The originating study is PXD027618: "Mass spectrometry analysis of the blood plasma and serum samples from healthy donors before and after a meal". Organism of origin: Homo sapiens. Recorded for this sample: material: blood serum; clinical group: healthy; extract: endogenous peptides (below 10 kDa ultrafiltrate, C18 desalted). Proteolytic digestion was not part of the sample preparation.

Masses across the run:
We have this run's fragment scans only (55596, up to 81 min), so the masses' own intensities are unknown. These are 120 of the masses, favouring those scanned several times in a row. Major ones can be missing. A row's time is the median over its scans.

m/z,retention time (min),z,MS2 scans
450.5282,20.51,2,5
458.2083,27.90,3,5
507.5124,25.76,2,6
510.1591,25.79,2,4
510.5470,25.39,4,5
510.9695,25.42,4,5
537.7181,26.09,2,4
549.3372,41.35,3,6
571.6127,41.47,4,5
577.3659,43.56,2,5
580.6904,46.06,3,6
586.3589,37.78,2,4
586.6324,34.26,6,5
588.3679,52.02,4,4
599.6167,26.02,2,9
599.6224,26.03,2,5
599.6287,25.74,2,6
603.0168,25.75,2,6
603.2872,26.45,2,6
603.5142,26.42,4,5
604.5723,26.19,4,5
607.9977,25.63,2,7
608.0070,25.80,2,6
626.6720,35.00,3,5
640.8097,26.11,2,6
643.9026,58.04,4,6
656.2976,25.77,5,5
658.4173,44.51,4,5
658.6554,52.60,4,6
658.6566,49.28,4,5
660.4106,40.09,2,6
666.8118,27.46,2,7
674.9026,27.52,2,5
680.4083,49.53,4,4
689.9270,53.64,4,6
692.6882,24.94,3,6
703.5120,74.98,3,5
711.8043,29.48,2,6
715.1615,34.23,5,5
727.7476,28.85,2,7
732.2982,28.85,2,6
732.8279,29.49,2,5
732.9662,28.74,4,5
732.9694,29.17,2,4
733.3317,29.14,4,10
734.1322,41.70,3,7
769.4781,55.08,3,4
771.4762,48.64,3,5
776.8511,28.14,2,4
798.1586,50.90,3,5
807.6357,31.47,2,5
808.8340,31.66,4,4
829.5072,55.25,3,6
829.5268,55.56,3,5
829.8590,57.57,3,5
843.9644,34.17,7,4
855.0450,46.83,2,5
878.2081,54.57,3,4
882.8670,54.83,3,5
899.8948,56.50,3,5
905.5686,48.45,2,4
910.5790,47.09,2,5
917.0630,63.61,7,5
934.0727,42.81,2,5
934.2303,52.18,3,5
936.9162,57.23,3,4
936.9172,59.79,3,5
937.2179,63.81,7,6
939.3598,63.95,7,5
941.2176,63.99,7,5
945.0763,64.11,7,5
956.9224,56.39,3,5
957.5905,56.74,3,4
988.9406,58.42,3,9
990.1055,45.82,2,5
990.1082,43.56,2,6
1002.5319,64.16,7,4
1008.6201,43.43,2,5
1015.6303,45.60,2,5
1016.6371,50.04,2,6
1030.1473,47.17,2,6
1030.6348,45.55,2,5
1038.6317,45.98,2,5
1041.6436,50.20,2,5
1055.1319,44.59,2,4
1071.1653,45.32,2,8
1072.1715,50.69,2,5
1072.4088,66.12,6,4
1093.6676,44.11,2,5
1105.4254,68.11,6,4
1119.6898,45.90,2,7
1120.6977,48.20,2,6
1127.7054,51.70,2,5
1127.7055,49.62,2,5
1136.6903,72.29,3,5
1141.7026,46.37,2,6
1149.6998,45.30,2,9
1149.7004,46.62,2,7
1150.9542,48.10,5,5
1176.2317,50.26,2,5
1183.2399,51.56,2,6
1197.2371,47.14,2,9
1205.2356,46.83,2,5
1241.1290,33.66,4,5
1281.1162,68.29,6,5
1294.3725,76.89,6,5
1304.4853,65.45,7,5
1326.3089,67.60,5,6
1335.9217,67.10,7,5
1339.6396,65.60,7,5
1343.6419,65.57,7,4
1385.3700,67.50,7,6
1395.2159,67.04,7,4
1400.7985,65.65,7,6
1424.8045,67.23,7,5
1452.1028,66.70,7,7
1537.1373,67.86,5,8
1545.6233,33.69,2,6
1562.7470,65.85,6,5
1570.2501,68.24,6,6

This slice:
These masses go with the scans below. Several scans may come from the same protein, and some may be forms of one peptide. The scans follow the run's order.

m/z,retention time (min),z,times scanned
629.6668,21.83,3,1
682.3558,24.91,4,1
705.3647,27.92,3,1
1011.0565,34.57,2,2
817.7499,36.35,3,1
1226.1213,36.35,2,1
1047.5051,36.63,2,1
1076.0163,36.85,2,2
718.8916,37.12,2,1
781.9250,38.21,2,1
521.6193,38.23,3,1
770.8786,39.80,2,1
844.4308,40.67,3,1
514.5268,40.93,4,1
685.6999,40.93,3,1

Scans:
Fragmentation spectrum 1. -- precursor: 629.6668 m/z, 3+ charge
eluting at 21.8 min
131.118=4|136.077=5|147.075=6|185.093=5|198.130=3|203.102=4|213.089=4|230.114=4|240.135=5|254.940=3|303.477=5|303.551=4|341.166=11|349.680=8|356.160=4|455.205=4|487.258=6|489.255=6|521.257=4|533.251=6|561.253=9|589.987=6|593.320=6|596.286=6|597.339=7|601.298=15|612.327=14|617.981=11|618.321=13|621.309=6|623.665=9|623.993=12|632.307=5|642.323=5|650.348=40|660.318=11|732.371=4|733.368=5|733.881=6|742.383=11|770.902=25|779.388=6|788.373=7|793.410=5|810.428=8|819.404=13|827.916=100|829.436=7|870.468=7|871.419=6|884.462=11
Identified fragments:
- 213.089: b2 +[Gln->pyro-Glu]-QT
- 561.253: b6
- 660.318: b7 +V
- 593.320: b12++
- 650.348: b13++ +N
- 742.383: b15++ +PS
- 770.902: b16++ +G
- 827.916: b17++ +N
- 884.462: b18++ +L
- 829.436: y17-NH3++
- 733.881: b15-NH3++
- 819.404: b17-NH3++
- 185.093: a2
- 623.665: prec-H2O+++
- 623.993: prec-NH3+++
Sequence: [Gln->pyro-Glu]-QTGGPHVKARVANPSGNLT (99%)

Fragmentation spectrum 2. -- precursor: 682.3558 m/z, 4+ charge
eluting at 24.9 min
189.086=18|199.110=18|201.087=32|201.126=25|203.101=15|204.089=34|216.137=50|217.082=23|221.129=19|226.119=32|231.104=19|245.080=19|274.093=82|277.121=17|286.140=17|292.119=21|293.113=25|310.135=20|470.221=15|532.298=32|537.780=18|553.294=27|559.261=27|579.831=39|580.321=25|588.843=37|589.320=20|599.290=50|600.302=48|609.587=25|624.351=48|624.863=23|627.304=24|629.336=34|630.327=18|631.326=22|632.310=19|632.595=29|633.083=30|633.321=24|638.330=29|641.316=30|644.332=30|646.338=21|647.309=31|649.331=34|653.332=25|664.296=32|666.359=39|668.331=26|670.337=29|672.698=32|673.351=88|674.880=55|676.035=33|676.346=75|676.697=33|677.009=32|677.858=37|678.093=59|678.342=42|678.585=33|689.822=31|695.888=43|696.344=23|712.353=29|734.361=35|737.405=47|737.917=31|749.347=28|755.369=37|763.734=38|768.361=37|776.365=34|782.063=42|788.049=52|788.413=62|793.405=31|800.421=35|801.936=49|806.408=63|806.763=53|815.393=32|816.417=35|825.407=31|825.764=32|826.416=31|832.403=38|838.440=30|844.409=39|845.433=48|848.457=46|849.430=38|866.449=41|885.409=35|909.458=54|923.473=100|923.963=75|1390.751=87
Identified fragments:
- 310.135: y2 +QY
- 666.359: y5 +IDK
- 689.822: y11++
- 832.403: y14++ +LAT
- 866.449: y22+++
- 848.457: b7
- 532.298: b9++ +SK
- 588.843: b10++ +L
- 624.351: b11++ +A
- 674.880: b12++ +T
- 845.433: b15++ +PED
- 763.734: b20+++
- 806.408: b21+++ +K
- 293.113: y2-NH3
- 649.331: y5-NH3
- 579.831: b10-H2O++
- 580.321: b10-NH3++
- 203.101: a2
- 677.858: prec-H2O++++
- 678.093: prec-NH3++++
- 678.342: prec-NH3++++ M+1
Sequence: [Acetyl]-STGLRYKSKLATPEDKQDIDKQY (85%); or STGLRYK[Acetyl]SKLATPEDKQDIDKQY (5%)

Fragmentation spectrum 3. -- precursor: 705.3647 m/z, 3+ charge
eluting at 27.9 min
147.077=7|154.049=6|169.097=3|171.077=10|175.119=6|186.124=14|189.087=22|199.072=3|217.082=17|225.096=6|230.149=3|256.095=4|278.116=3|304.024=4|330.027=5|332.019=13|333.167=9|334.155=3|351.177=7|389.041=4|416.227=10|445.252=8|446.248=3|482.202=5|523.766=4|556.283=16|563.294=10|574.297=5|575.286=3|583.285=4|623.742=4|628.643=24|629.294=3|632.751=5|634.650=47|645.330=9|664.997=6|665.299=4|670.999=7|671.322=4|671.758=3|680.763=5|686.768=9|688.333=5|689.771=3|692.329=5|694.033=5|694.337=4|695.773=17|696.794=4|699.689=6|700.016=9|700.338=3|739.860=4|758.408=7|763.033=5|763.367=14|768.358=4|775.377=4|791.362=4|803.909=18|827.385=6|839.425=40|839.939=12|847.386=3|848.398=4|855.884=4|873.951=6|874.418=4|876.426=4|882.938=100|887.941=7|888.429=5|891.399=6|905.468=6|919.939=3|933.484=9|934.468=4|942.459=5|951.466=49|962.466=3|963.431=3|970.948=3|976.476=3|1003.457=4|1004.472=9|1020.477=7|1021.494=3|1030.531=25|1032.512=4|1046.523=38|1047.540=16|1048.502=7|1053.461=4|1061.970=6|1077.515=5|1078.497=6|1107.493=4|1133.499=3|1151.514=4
Identified fragments: none
Sequence: no reliable match

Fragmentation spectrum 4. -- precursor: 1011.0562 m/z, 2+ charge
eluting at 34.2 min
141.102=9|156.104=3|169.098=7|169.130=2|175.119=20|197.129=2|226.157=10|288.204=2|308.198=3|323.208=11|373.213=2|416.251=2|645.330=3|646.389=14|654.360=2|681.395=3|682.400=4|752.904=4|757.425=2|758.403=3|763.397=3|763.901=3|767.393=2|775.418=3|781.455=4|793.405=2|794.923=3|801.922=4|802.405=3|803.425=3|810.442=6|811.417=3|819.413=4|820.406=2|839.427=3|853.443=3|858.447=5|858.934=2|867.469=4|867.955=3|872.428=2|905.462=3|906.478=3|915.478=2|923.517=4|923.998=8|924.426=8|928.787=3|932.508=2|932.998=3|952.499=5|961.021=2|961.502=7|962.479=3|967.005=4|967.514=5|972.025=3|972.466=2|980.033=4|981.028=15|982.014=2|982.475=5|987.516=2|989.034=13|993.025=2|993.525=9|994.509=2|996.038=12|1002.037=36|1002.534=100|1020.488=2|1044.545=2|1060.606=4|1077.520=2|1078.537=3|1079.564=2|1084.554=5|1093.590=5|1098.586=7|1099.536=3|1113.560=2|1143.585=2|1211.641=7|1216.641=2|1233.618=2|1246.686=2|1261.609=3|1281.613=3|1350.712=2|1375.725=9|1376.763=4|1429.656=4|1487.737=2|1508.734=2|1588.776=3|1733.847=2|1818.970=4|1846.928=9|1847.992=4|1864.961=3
Identified fragments:
- 175.119: y1 +R
- 288.204: y2 +L
- 646.389: y6
- 775.418: y7 +E
- 961.502: y8 +W
- 1098.586: y9 +H
- 1211.641: y10 +I
- 752.904: y12++ +HR
- 803.425: y13++ +T
- 416.251: b4
- 654.360: b6 +TH
- 810.442: b7 +R
- 1060.606: b9 +IH
- 1246.686: b10 +W
- 1375.725: b11 +E
- 767.393: b13++ +SA
- 867.469: b15++ +SL
- 923.998: b16++ +L
- 757.425: y7-H2O
- 758.403: y7-NH3
- 1350.712: y11-NH3
- 794.923: y13-NH3++
- 801.922: b14-H2O++
- 802.405: b14-NH3++
- 858.447: b15-H2O++
- 858.934: b15-NH3++
- 915.478: b16-NH3++
- 1002.037: prec-H2O++
- 1002.534: prec-NH3++
Sequence: SSKITHRIHWESASLLR (99%)

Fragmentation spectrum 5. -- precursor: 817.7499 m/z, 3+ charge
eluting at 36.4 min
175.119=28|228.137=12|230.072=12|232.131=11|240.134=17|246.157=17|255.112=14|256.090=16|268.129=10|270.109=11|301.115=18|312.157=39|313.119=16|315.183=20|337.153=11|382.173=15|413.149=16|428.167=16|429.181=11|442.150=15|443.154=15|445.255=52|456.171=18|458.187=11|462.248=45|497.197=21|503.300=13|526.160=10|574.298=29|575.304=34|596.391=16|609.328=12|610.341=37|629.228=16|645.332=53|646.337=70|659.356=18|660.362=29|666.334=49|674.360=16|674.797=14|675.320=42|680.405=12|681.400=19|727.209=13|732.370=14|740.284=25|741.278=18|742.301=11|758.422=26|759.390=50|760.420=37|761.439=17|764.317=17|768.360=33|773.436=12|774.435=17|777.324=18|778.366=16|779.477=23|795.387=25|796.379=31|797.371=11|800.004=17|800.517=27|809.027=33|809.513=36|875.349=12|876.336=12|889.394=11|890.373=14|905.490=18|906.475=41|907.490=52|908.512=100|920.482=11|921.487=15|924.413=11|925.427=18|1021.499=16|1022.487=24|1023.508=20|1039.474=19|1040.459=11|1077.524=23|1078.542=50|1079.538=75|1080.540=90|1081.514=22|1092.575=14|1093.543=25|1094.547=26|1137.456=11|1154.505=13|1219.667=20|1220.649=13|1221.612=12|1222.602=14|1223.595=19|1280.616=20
Identified fragments:
- 232.131: y2 +VN
- 228.137: b2 +VQ
- 680.405: b7
- 779.477: b8 +V
- 908.512: b9 +E
- 503.300: b10++ +P
- 1219.667: b12 +VD
- 610.341: b12++
- 268.129: b3-NH3
Sequence: VQGPKGLVEPVDVVDNADGTQTVN (90%)

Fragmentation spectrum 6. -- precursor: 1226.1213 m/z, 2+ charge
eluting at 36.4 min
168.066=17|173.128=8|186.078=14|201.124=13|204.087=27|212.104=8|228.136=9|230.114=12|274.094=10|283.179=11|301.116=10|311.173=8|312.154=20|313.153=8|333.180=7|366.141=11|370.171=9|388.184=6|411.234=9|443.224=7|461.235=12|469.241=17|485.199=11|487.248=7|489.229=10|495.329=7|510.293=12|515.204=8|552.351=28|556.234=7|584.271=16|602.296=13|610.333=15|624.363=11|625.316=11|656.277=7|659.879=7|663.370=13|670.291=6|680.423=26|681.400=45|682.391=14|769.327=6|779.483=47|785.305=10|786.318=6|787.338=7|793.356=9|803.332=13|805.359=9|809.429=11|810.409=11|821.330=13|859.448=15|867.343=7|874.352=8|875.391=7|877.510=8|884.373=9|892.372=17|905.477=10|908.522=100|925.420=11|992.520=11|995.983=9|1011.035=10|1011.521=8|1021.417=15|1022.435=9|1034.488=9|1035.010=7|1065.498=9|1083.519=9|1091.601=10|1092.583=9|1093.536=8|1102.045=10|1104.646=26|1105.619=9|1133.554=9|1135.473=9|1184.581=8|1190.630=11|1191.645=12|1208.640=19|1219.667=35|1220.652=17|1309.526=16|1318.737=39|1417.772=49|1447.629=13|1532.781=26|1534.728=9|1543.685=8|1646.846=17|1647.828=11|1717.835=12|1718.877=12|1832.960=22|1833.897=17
The same neutral mass as scan 5, in a different charge state and at about the same time. Shared peaks include scan 5's b2, b8, b9, b12 and b12++.
Identified fragments:
- 333.180: y3 +TVN
- 461.235: y4 +Q
- 805.359: y8
- 228.136: b2 +VQ
- 779.483: b8
- 908.522: b9 +E
- 1104.646: b11 +PV
- 1219.667: b12 +D
- 610.333: b12++
- 1318.737: b13 +V
- 659.879: b13++
- 1646.846: b16 +VDN
- 859.448: b17++ +A
- 1832.960: b18 +D
- 443.224: y4-H2O
- 663.370: b7-NH3
- 1102.045: b22-NH3++
- 283.179: int. GPK
- 301.116: int. DNA
- 312.154: int. PVD
- 388.184: int. GTQT
- 411.234: int. QGPK
- 495.329: int. PKGLV
- 510.293: int. PVDVV
- 625.316: int. PVDVVD
Sequence: VQGPKGLVEPVDVVDNADGTQTVN (90%)

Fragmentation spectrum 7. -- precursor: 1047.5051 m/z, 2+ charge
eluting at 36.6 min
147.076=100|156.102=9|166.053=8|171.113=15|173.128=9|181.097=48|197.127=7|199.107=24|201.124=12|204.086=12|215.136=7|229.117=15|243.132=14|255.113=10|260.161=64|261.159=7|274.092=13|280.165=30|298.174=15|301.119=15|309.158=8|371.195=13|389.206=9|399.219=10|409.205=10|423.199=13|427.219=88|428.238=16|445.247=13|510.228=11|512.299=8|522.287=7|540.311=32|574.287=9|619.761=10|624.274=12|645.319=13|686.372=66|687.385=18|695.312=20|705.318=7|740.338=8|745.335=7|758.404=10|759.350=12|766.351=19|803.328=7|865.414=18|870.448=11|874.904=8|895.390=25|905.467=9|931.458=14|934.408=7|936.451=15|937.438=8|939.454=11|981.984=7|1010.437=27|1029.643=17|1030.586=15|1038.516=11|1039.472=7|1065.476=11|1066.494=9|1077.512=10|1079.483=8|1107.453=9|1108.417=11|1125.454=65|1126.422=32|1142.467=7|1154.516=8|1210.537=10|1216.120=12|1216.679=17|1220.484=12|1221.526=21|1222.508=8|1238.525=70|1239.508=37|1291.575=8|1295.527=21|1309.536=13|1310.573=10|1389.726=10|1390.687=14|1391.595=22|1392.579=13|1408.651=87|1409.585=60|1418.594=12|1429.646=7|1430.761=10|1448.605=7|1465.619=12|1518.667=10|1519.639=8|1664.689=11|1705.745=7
Identified fragments:
- 147.076: y1 +Q
- 260.161: y2 +L
- 389.206: y3 +E
- 686.372: y6 +PTV
- 171.113: b2 +AV
- 865.414: b9
- 936.451: b10 +A
- 1408.651: b14
- 243.132: y2-NH3
- 371.195: y3-H2O
- 1391.595: b14-NH3
- 280.165: int. PTV-H2O
- 298.174: int. PTV
- 309.158: int. PPN
- 423.199: int. PPNN
- 427.219: int. DLPT
- 510.228: int. PPNNS
- 624.274: int. PPNNSN
Sequence: AVPPNNSNAAEDDLPTVELQ (90%)

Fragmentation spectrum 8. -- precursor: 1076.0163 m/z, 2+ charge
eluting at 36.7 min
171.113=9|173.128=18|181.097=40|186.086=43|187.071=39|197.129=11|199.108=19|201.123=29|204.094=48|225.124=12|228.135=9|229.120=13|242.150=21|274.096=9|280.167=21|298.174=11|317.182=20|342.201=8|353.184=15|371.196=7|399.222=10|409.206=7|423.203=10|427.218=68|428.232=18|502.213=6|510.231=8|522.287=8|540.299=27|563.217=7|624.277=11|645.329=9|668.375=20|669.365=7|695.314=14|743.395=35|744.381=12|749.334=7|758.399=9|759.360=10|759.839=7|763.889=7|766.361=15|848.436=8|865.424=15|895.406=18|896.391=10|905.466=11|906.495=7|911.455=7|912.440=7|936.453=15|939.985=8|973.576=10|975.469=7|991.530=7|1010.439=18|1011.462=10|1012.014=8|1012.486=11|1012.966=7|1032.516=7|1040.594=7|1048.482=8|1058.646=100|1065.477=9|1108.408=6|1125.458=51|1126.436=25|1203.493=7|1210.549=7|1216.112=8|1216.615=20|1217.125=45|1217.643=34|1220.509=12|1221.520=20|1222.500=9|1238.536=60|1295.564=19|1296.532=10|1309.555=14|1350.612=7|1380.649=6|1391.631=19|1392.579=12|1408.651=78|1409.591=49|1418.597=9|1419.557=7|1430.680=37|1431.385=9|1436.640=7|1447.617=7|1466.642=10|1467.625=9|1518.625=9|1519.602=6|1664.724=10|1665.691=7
Compared with scan 7, this peptide measures about 57.02 Da heavier. Shared peaks include that scan's b2, b9, b10 and b14. Moved by the same mass: scan 7's y1 to 204.094 (y2 here), y2 to 317.182 (y3 here), y6 to 743.395 (y7 here).
Identified fragments:
- 204.094: y2 +QG
- 317.182: y3 +L
- 743.395: y7
- 171.113: b2 +AV
- 865.424: b9
- 936.453: b10 +A
- 1065.477: b11 +E
- 1295.564: b13 +DD
- 1408.651: b14 +L
- 186.086: y2-H2O
- 187.071: y2-NH3
- 1048.482: b11-NH3
- 1391.631: b14-NH3
Sequence: AVPPNNSNAAEDDLPTVELQG (90%)

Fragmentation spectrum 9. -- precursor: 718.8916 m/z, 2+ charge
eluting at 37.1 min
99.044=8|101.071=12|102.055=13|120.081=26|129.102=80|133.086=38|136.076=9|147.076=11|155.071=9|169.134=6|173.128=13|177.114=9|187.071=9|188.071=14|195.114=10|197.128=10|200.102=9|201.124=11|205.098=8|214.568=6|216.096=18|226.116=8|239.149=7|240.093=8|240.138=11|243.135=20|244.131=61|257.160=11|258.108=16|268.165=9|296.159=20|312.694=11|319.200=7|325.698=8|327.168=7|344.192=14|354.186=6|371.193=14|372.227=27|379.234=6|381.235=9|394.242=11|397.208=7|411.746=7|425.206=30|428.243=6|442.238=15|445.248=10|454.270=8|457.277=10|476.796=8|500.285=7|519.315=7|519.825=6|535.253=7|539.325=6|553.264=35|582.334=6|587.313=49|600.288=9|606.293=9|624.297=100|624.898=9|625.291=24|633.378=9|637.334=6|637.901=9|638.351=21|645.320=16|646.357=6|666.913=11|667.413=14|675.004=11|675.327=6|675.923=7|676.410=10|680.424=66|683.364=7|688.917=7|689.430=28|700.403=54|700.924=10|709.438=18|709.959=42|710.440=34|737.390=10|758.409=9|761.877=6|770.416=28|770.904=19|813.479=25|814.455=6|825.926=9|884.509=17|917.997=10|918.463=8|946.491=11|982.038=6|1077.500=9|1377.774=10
Identified fragments:
- 147.076: y1 +Q
- 244.131: y2 +P
- 372.227: y3 +K
- 500.285: y4 +Q
- 587.313: y5 +S
- 700.403: y6 +I
- 813.479: y7 +I
- 884.509: y8 +A
- 296.159: b3 +[Gln->pyro-Glu]-QAL
- 425.206: b4 +E
- 553.264: b5 +Q
- 624.297: b6 +A
- 737.390: b7 +I
- 683.364: y6-NH3
- 535.253: b5-H2O
- 606.293: b6-H2O
- 637.334: b12-NH3++
- 268.165: a3
- 397.208: a4
- 344.192: int. SQK
- 371.193: int. LEQ
- 457.277: int. ISQK
- 101.071: Q immonium
- 102.055: E immonium
Sequence: [Gln->pyro-Glu]-QALEQAIISQKPQ (99%)

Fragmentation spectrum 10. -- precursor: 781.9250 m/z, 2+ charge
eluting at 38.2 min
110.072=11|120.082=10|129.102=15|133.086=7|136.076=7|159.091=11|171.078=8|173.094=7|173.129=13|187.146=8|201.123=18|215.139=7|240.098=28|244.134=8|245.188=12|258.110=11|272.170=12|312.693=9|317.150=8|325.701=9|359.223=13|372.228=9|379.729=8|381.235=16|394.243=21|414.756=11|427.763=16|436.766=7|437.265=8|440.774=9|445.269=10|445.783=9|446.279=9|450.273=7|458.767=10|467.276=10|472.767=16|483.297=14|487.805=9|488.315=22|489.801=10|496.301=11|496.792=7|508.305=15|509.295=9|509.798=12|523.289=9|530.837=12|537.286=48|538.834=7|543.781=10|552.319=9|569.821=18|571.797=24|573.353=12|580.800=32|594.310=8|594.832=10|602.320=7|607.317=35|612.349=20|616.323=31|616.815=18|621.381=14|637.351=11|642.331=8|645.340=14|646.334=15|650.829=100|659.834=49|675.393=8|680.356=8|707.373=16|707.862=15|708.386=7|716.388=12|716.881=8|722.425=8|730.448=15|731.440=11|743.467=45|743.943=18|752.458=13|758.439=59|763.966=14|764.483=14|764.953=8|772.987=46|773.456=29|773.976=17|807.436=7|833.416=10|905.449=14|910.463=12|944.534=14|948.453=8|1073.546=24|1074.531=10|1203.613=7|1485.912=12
Identified fragments:
- 245.188: y2 +LL
- 215.139: b2 +IT
- 508.305: b4 +HR
- 621.381: b5 +I
- 758.439: b6 +H
- 379.729: b6++
- 944.534: b7 +W
- 472.767: b7++
- 1073.546: b8 +E
- 537.286: b8++
- 580.800: b9++ +S
- 616.323: b10++ +A
- 659.834: b11++ +S
- 716.388: b12++ +L
- 716.881: y12-NH3++
- 571.797: b9-H2O++
- 607.317: b10-H2O++
- 650.829: b11-H2O++
- 707.373: b12-H2O++
- 707.862: b12-NH3++
- 187.146: a2
- 730.448: a6
- 110.072: H immonium
- 159.091: W immonium
Sequence: ITHRIHWESASLL (99%)

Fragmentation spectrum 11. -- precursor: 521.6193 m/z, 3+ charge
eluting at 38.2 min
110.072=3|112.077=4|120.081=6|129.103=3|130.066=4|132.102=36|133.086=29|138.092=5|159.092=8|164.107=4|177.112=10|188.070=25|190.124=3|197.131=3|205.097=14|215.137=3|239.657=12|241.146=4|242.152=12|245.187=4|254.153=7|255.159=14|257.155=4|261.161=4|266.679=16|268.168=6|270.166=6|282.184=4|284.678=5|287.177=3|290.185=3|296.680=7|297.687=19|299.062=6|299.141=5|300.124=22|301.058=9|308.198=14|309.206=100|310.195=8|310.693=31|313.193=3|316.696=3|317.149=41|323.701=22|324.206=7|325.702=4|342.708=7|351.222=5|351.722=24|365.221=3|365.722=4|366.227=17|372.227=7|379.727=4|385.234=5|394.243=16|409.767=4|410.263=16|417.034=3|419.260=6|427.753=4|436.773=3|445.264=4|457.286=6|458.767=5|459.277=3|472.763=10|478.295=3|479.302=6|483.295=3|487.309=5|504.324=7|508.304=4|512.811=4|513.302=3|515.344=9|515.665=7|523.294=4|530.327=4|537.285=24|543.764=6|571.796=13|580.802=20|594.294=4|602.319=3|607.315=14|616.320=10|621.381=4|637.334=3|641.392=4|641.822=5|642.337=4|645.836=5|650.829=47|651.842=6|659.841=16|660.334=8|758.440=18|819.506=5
The same neutral mass as scan 10, in a different charge state and at about the same time. Recurring here: scan 10's b6, b6++, b7++, b8++, b9++, b10++, b11++ and y2.
Identified fragments:
- 132.102: y1 +L
- 245.187: y2 +L
- 215.137: b2 +IT
- 508.304: b4 +HR
- 621.381: b5 +I
- 758.440: b6 +H
- 379.727: b6++
- 472.763: b7++ +W
- 537.285: b8++ +E
- 580.802: b9++ +S
- 616.320: b10++ +A
- 659.841: b11++ +S
- 197.131: b2-H2O
- 571.796: b9-H2O++
- 607.315: b10-H2O++
- 650.829: b11-H2O++
- 324.206: a3
- 110.072: H immonium
- 159.092: W immonium
Sequence: ITHRIHWESASLL (99%)

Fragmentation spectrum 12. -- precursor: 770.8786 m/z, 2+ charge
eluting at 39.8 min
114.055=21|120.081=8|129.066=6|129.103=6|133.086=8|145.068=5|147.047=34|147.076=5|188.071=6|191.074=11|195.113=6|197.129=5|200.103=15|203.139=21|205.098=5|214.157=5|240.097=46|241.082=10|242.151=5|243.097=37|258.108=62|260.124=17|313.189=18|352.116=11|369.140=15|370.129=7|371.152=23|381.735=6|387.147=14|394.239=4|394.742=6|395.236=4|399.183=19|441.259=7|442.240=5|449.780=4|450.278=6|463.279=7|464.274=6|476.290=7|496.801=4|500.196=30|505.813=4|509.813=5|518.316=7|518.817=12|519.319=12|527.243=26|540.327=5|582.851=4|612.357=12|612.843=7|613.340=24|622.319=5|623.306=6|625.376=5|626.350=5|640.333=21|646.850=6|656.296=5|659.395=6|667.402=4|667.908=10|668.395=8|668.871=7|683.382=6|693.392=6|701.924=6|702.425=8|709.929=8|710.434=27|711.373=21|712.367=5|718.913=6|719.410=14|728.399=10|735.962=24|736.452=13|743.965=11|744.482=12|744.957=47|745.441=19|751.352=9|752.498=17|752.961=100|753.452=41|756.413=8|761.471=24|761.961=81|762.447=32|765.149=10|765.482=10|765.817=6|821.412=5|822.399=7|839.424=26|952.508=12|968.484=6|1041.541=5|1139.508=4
Identified fragments:
- 203.139: y2 +IA
- 1041.541: y10
- 114.055: b1 +[Acetyl]-A
- 243.097: b2 +E
- 371.152: b3 +Q
- 500.196: b4 +E
- 1139.508: b10
- 626.350: y6-NH3
Sequence: [Acetyl]-AEQEPTAEQLAQIA (90%)

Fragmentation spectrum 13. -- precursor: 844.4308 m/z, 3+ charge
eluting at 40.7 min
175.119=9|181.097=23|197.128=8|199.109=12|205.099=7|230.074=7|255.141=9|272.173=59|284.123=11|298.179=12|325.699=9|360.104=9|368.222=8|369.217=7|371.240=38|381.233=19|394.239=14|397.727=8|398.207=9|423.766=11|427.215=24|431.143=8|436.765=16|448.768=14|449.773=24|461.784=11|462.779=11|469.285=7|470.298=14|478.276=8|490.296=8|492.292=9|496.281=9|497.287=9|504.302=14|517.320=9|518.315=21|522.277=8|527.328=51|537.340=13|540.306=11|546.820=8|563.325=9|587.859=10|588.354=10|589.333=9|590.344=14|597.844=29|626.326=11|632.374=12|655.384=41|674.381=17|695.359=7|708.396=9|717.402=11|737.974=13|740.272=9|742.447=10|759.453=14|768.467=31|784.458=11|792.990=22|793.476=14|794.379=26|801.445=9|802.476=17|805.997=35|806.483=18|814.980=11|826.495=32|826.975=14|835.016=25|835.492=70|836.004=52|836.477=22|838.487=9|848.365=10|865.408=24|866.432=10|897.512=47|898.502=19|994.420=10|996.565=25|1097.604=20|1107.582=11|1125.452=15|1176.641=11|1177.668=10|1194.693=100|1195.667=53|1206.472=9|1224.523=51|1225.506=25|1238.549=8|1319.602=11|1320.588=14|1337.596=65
Identified fragments:
- 175.119: y1 +R
- 272.173: y2 +P
- 371.240: y3 +V
- 527.328: y5 +GV
- 655.384: y6 +Q
- 768.467: y7 +L
- 897.512: y8 +E
- 996.565: y9 +V
- 1194.693: y11 +PT
- 597.844: y11++
- 197.128: b2 +VP
- 522.277: b5 +PNN
- 794.379: b8 +SNA
- 865.408: b9 +A
- 1224.523: b12 +EDD
- 1337.596: b13 +L
- 255.141: y2-NH3
- 540.306: y10-H2O++
- 1177.668: y11-NH3
- 589.333: y11-NH3++
- 1319.602: b13-H2O
- 1320.588: b13-NH3
- 360.104: int. EDD
- 431.143: int. AEDD
Sequence: VPPNNSNAAEDDLPTVELQGVVPR (99%)

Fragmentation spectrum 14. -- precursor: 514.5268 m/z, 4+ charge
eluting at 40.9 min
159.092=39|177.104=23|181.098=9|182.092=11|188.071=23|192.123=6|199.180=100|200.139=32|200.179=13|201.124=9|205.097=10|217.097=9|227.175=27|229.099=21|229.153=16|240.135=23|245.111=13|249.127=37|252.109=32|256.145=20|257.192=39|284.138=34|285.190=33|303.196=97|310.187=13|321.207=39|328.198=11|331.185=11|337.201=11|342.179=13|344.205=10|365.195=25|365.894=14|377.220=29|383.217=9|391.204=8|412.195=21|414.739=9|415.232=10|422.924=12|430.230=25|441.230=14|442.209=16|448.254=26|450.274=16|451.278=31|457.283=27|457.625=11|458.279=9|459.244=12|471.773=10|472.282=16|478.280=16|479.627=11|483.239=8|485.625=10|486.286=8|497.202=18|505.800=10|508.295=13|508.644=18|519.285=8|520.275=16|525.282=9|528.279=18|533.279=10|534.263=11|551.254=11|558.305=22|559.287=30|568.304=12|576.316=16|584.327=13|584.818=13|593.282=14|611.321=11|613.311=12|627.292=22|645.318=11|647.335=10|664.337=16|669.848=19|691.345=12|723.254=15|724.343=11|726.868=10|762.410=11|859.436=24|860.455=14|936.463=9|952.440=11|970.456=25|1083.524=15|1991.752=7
Identified fragments:
- 249.127: y2 +MV
- 377.220: y3 +K
- 448.254: y4 +A
- 576.316: y5 +Q
- 762.410: y6 +W
- 859.436: y7 +P
- 430.230: y7++
- 227.175: b2 +IL
- 478.280: b5 +GGH
- 525.282: b11++
- 559.287: y5-NH3
- 724.343: y13-NH3++
- 199.180: a2
- 252.109: int. GGH
- 328.198: int. QAK
- 365.195: int. LGGH
- 412.195: int. PWQ
- 159.092: W immonium
Sequence: ILGGHLDAKGSFPWQAKMV (99%)

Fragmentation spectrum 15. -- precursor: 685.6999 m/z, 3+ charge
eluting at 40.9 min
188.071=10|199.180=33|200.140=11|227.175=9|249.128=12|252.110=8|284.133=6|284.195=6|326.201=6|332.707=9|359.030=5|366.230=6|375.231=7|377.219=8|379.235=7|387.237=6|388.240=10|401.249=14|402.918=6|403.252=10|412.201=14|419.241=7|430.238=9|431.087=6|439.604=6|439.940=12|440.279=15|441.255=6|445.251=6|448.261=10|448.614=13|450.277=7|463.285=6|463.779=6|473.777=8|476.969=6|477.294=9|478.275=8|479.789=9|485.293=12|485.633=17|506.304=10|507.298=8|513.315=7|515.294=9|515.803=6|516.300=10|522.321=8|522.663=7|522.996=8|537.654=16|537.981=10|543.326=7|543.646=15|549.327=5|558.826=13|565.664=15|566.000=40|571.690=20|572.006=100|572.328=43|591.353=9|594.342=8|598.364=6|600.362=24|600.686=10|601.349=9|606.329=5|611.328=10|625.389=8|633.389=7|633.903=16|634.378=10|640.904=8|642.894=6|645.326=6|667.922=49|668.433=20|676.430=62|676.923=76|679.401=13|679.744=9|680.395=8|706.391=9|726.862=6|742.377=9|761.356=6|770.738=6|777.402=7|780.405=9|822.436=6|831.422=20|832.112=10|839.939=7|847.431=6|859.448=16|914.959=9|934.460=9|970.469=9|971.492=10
The same neutral mass as scan 14, at another charge and at about the same time. The peaks in common include that scan's b2, b5, y2, y3, y4 and y7.
Identified fragments:
- 249.128: y2 +MV
- 377.219: y3 +K
- 448.261: y4 +A
- 859.448: y7 +PWQ
- 914.959: y17++
- 971.492: y18++ +L
- 227.175: b2 +IL
- 284.195: b3 +G
- 478.275: b5 +GH
- 591.353: b6 +L
- 706.391: b7 +D
- 839.939: b16++
- 780.405: y14-H2O++
- 831.422: b16-NH3++
- 199.180: a2
Sequence: ILGGHLDAKGSFPWQAKMV (90%)

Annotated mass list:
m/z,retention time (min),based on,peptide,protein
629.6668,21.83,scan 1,[Gln->pyro-Glu]-QTGGPHVKARVANPSGNLT,FLNA
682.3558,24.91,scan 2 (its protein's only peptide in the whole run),[Acetyl]-STGLRYKSKLATPEDKQDIDKQY (site uncertain),SEPTIN5 (rests on one peptide)
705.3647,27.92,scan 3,unknown,-
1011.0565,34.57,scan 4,SSKITHRIHWESASLLR,C3
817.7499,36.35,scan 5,VQGPKGLVEPVDVVDNADGTQTVN,FLNA
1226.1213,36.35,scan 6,VQGPKGLVEPVDVVDNADGTQTVN,FLNA
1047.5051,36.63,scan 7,AVPPNNSNAAEDDLPTVELQ,F13A1
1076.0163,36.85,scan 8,AVPPNNSNAAEDDLPTVELQG,F13A1
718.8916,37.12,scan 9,[Gln->pyro-Glu]-QALEQAIISQKPQ,SYK
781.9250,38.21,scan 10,ITHRIHWESASLL,C3
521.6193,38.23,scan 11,ITHRIHWESASLL,C3
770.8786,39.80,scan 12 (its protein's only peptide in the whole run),[Acetyl]-AEQEPTAEQLAQIA,ARHGDIA (rests on one peptide)
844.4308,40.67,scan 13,VPPNNSNAAEDDLPTVELQGVVPR,F13A1
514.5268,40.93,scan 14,ILGGHLDAKGSFPWQAKMV,HP (or a close relative)
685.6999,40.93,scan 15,ILGGHLDAKGSFPWQAKMV,HP (or a close relative)

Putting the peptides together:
- Scans 1, 5 and 6: 2 peptides of Filamin-A (FLNA, P21333). These scans cover residues 1287-1305 and 1487-1510 of its 2647 residues.
- Scans 4, 10 and 11: 2 peptides of Complement C3 (C3, P01024). These scans cover residues 1304-1320 of its 1663 residues.
- Scans 7, 8 and 13: 3 peptides of Coagulation factor XIII A chain (F13A1, P00488). These scans cover residues 14-38 of its 732 residues.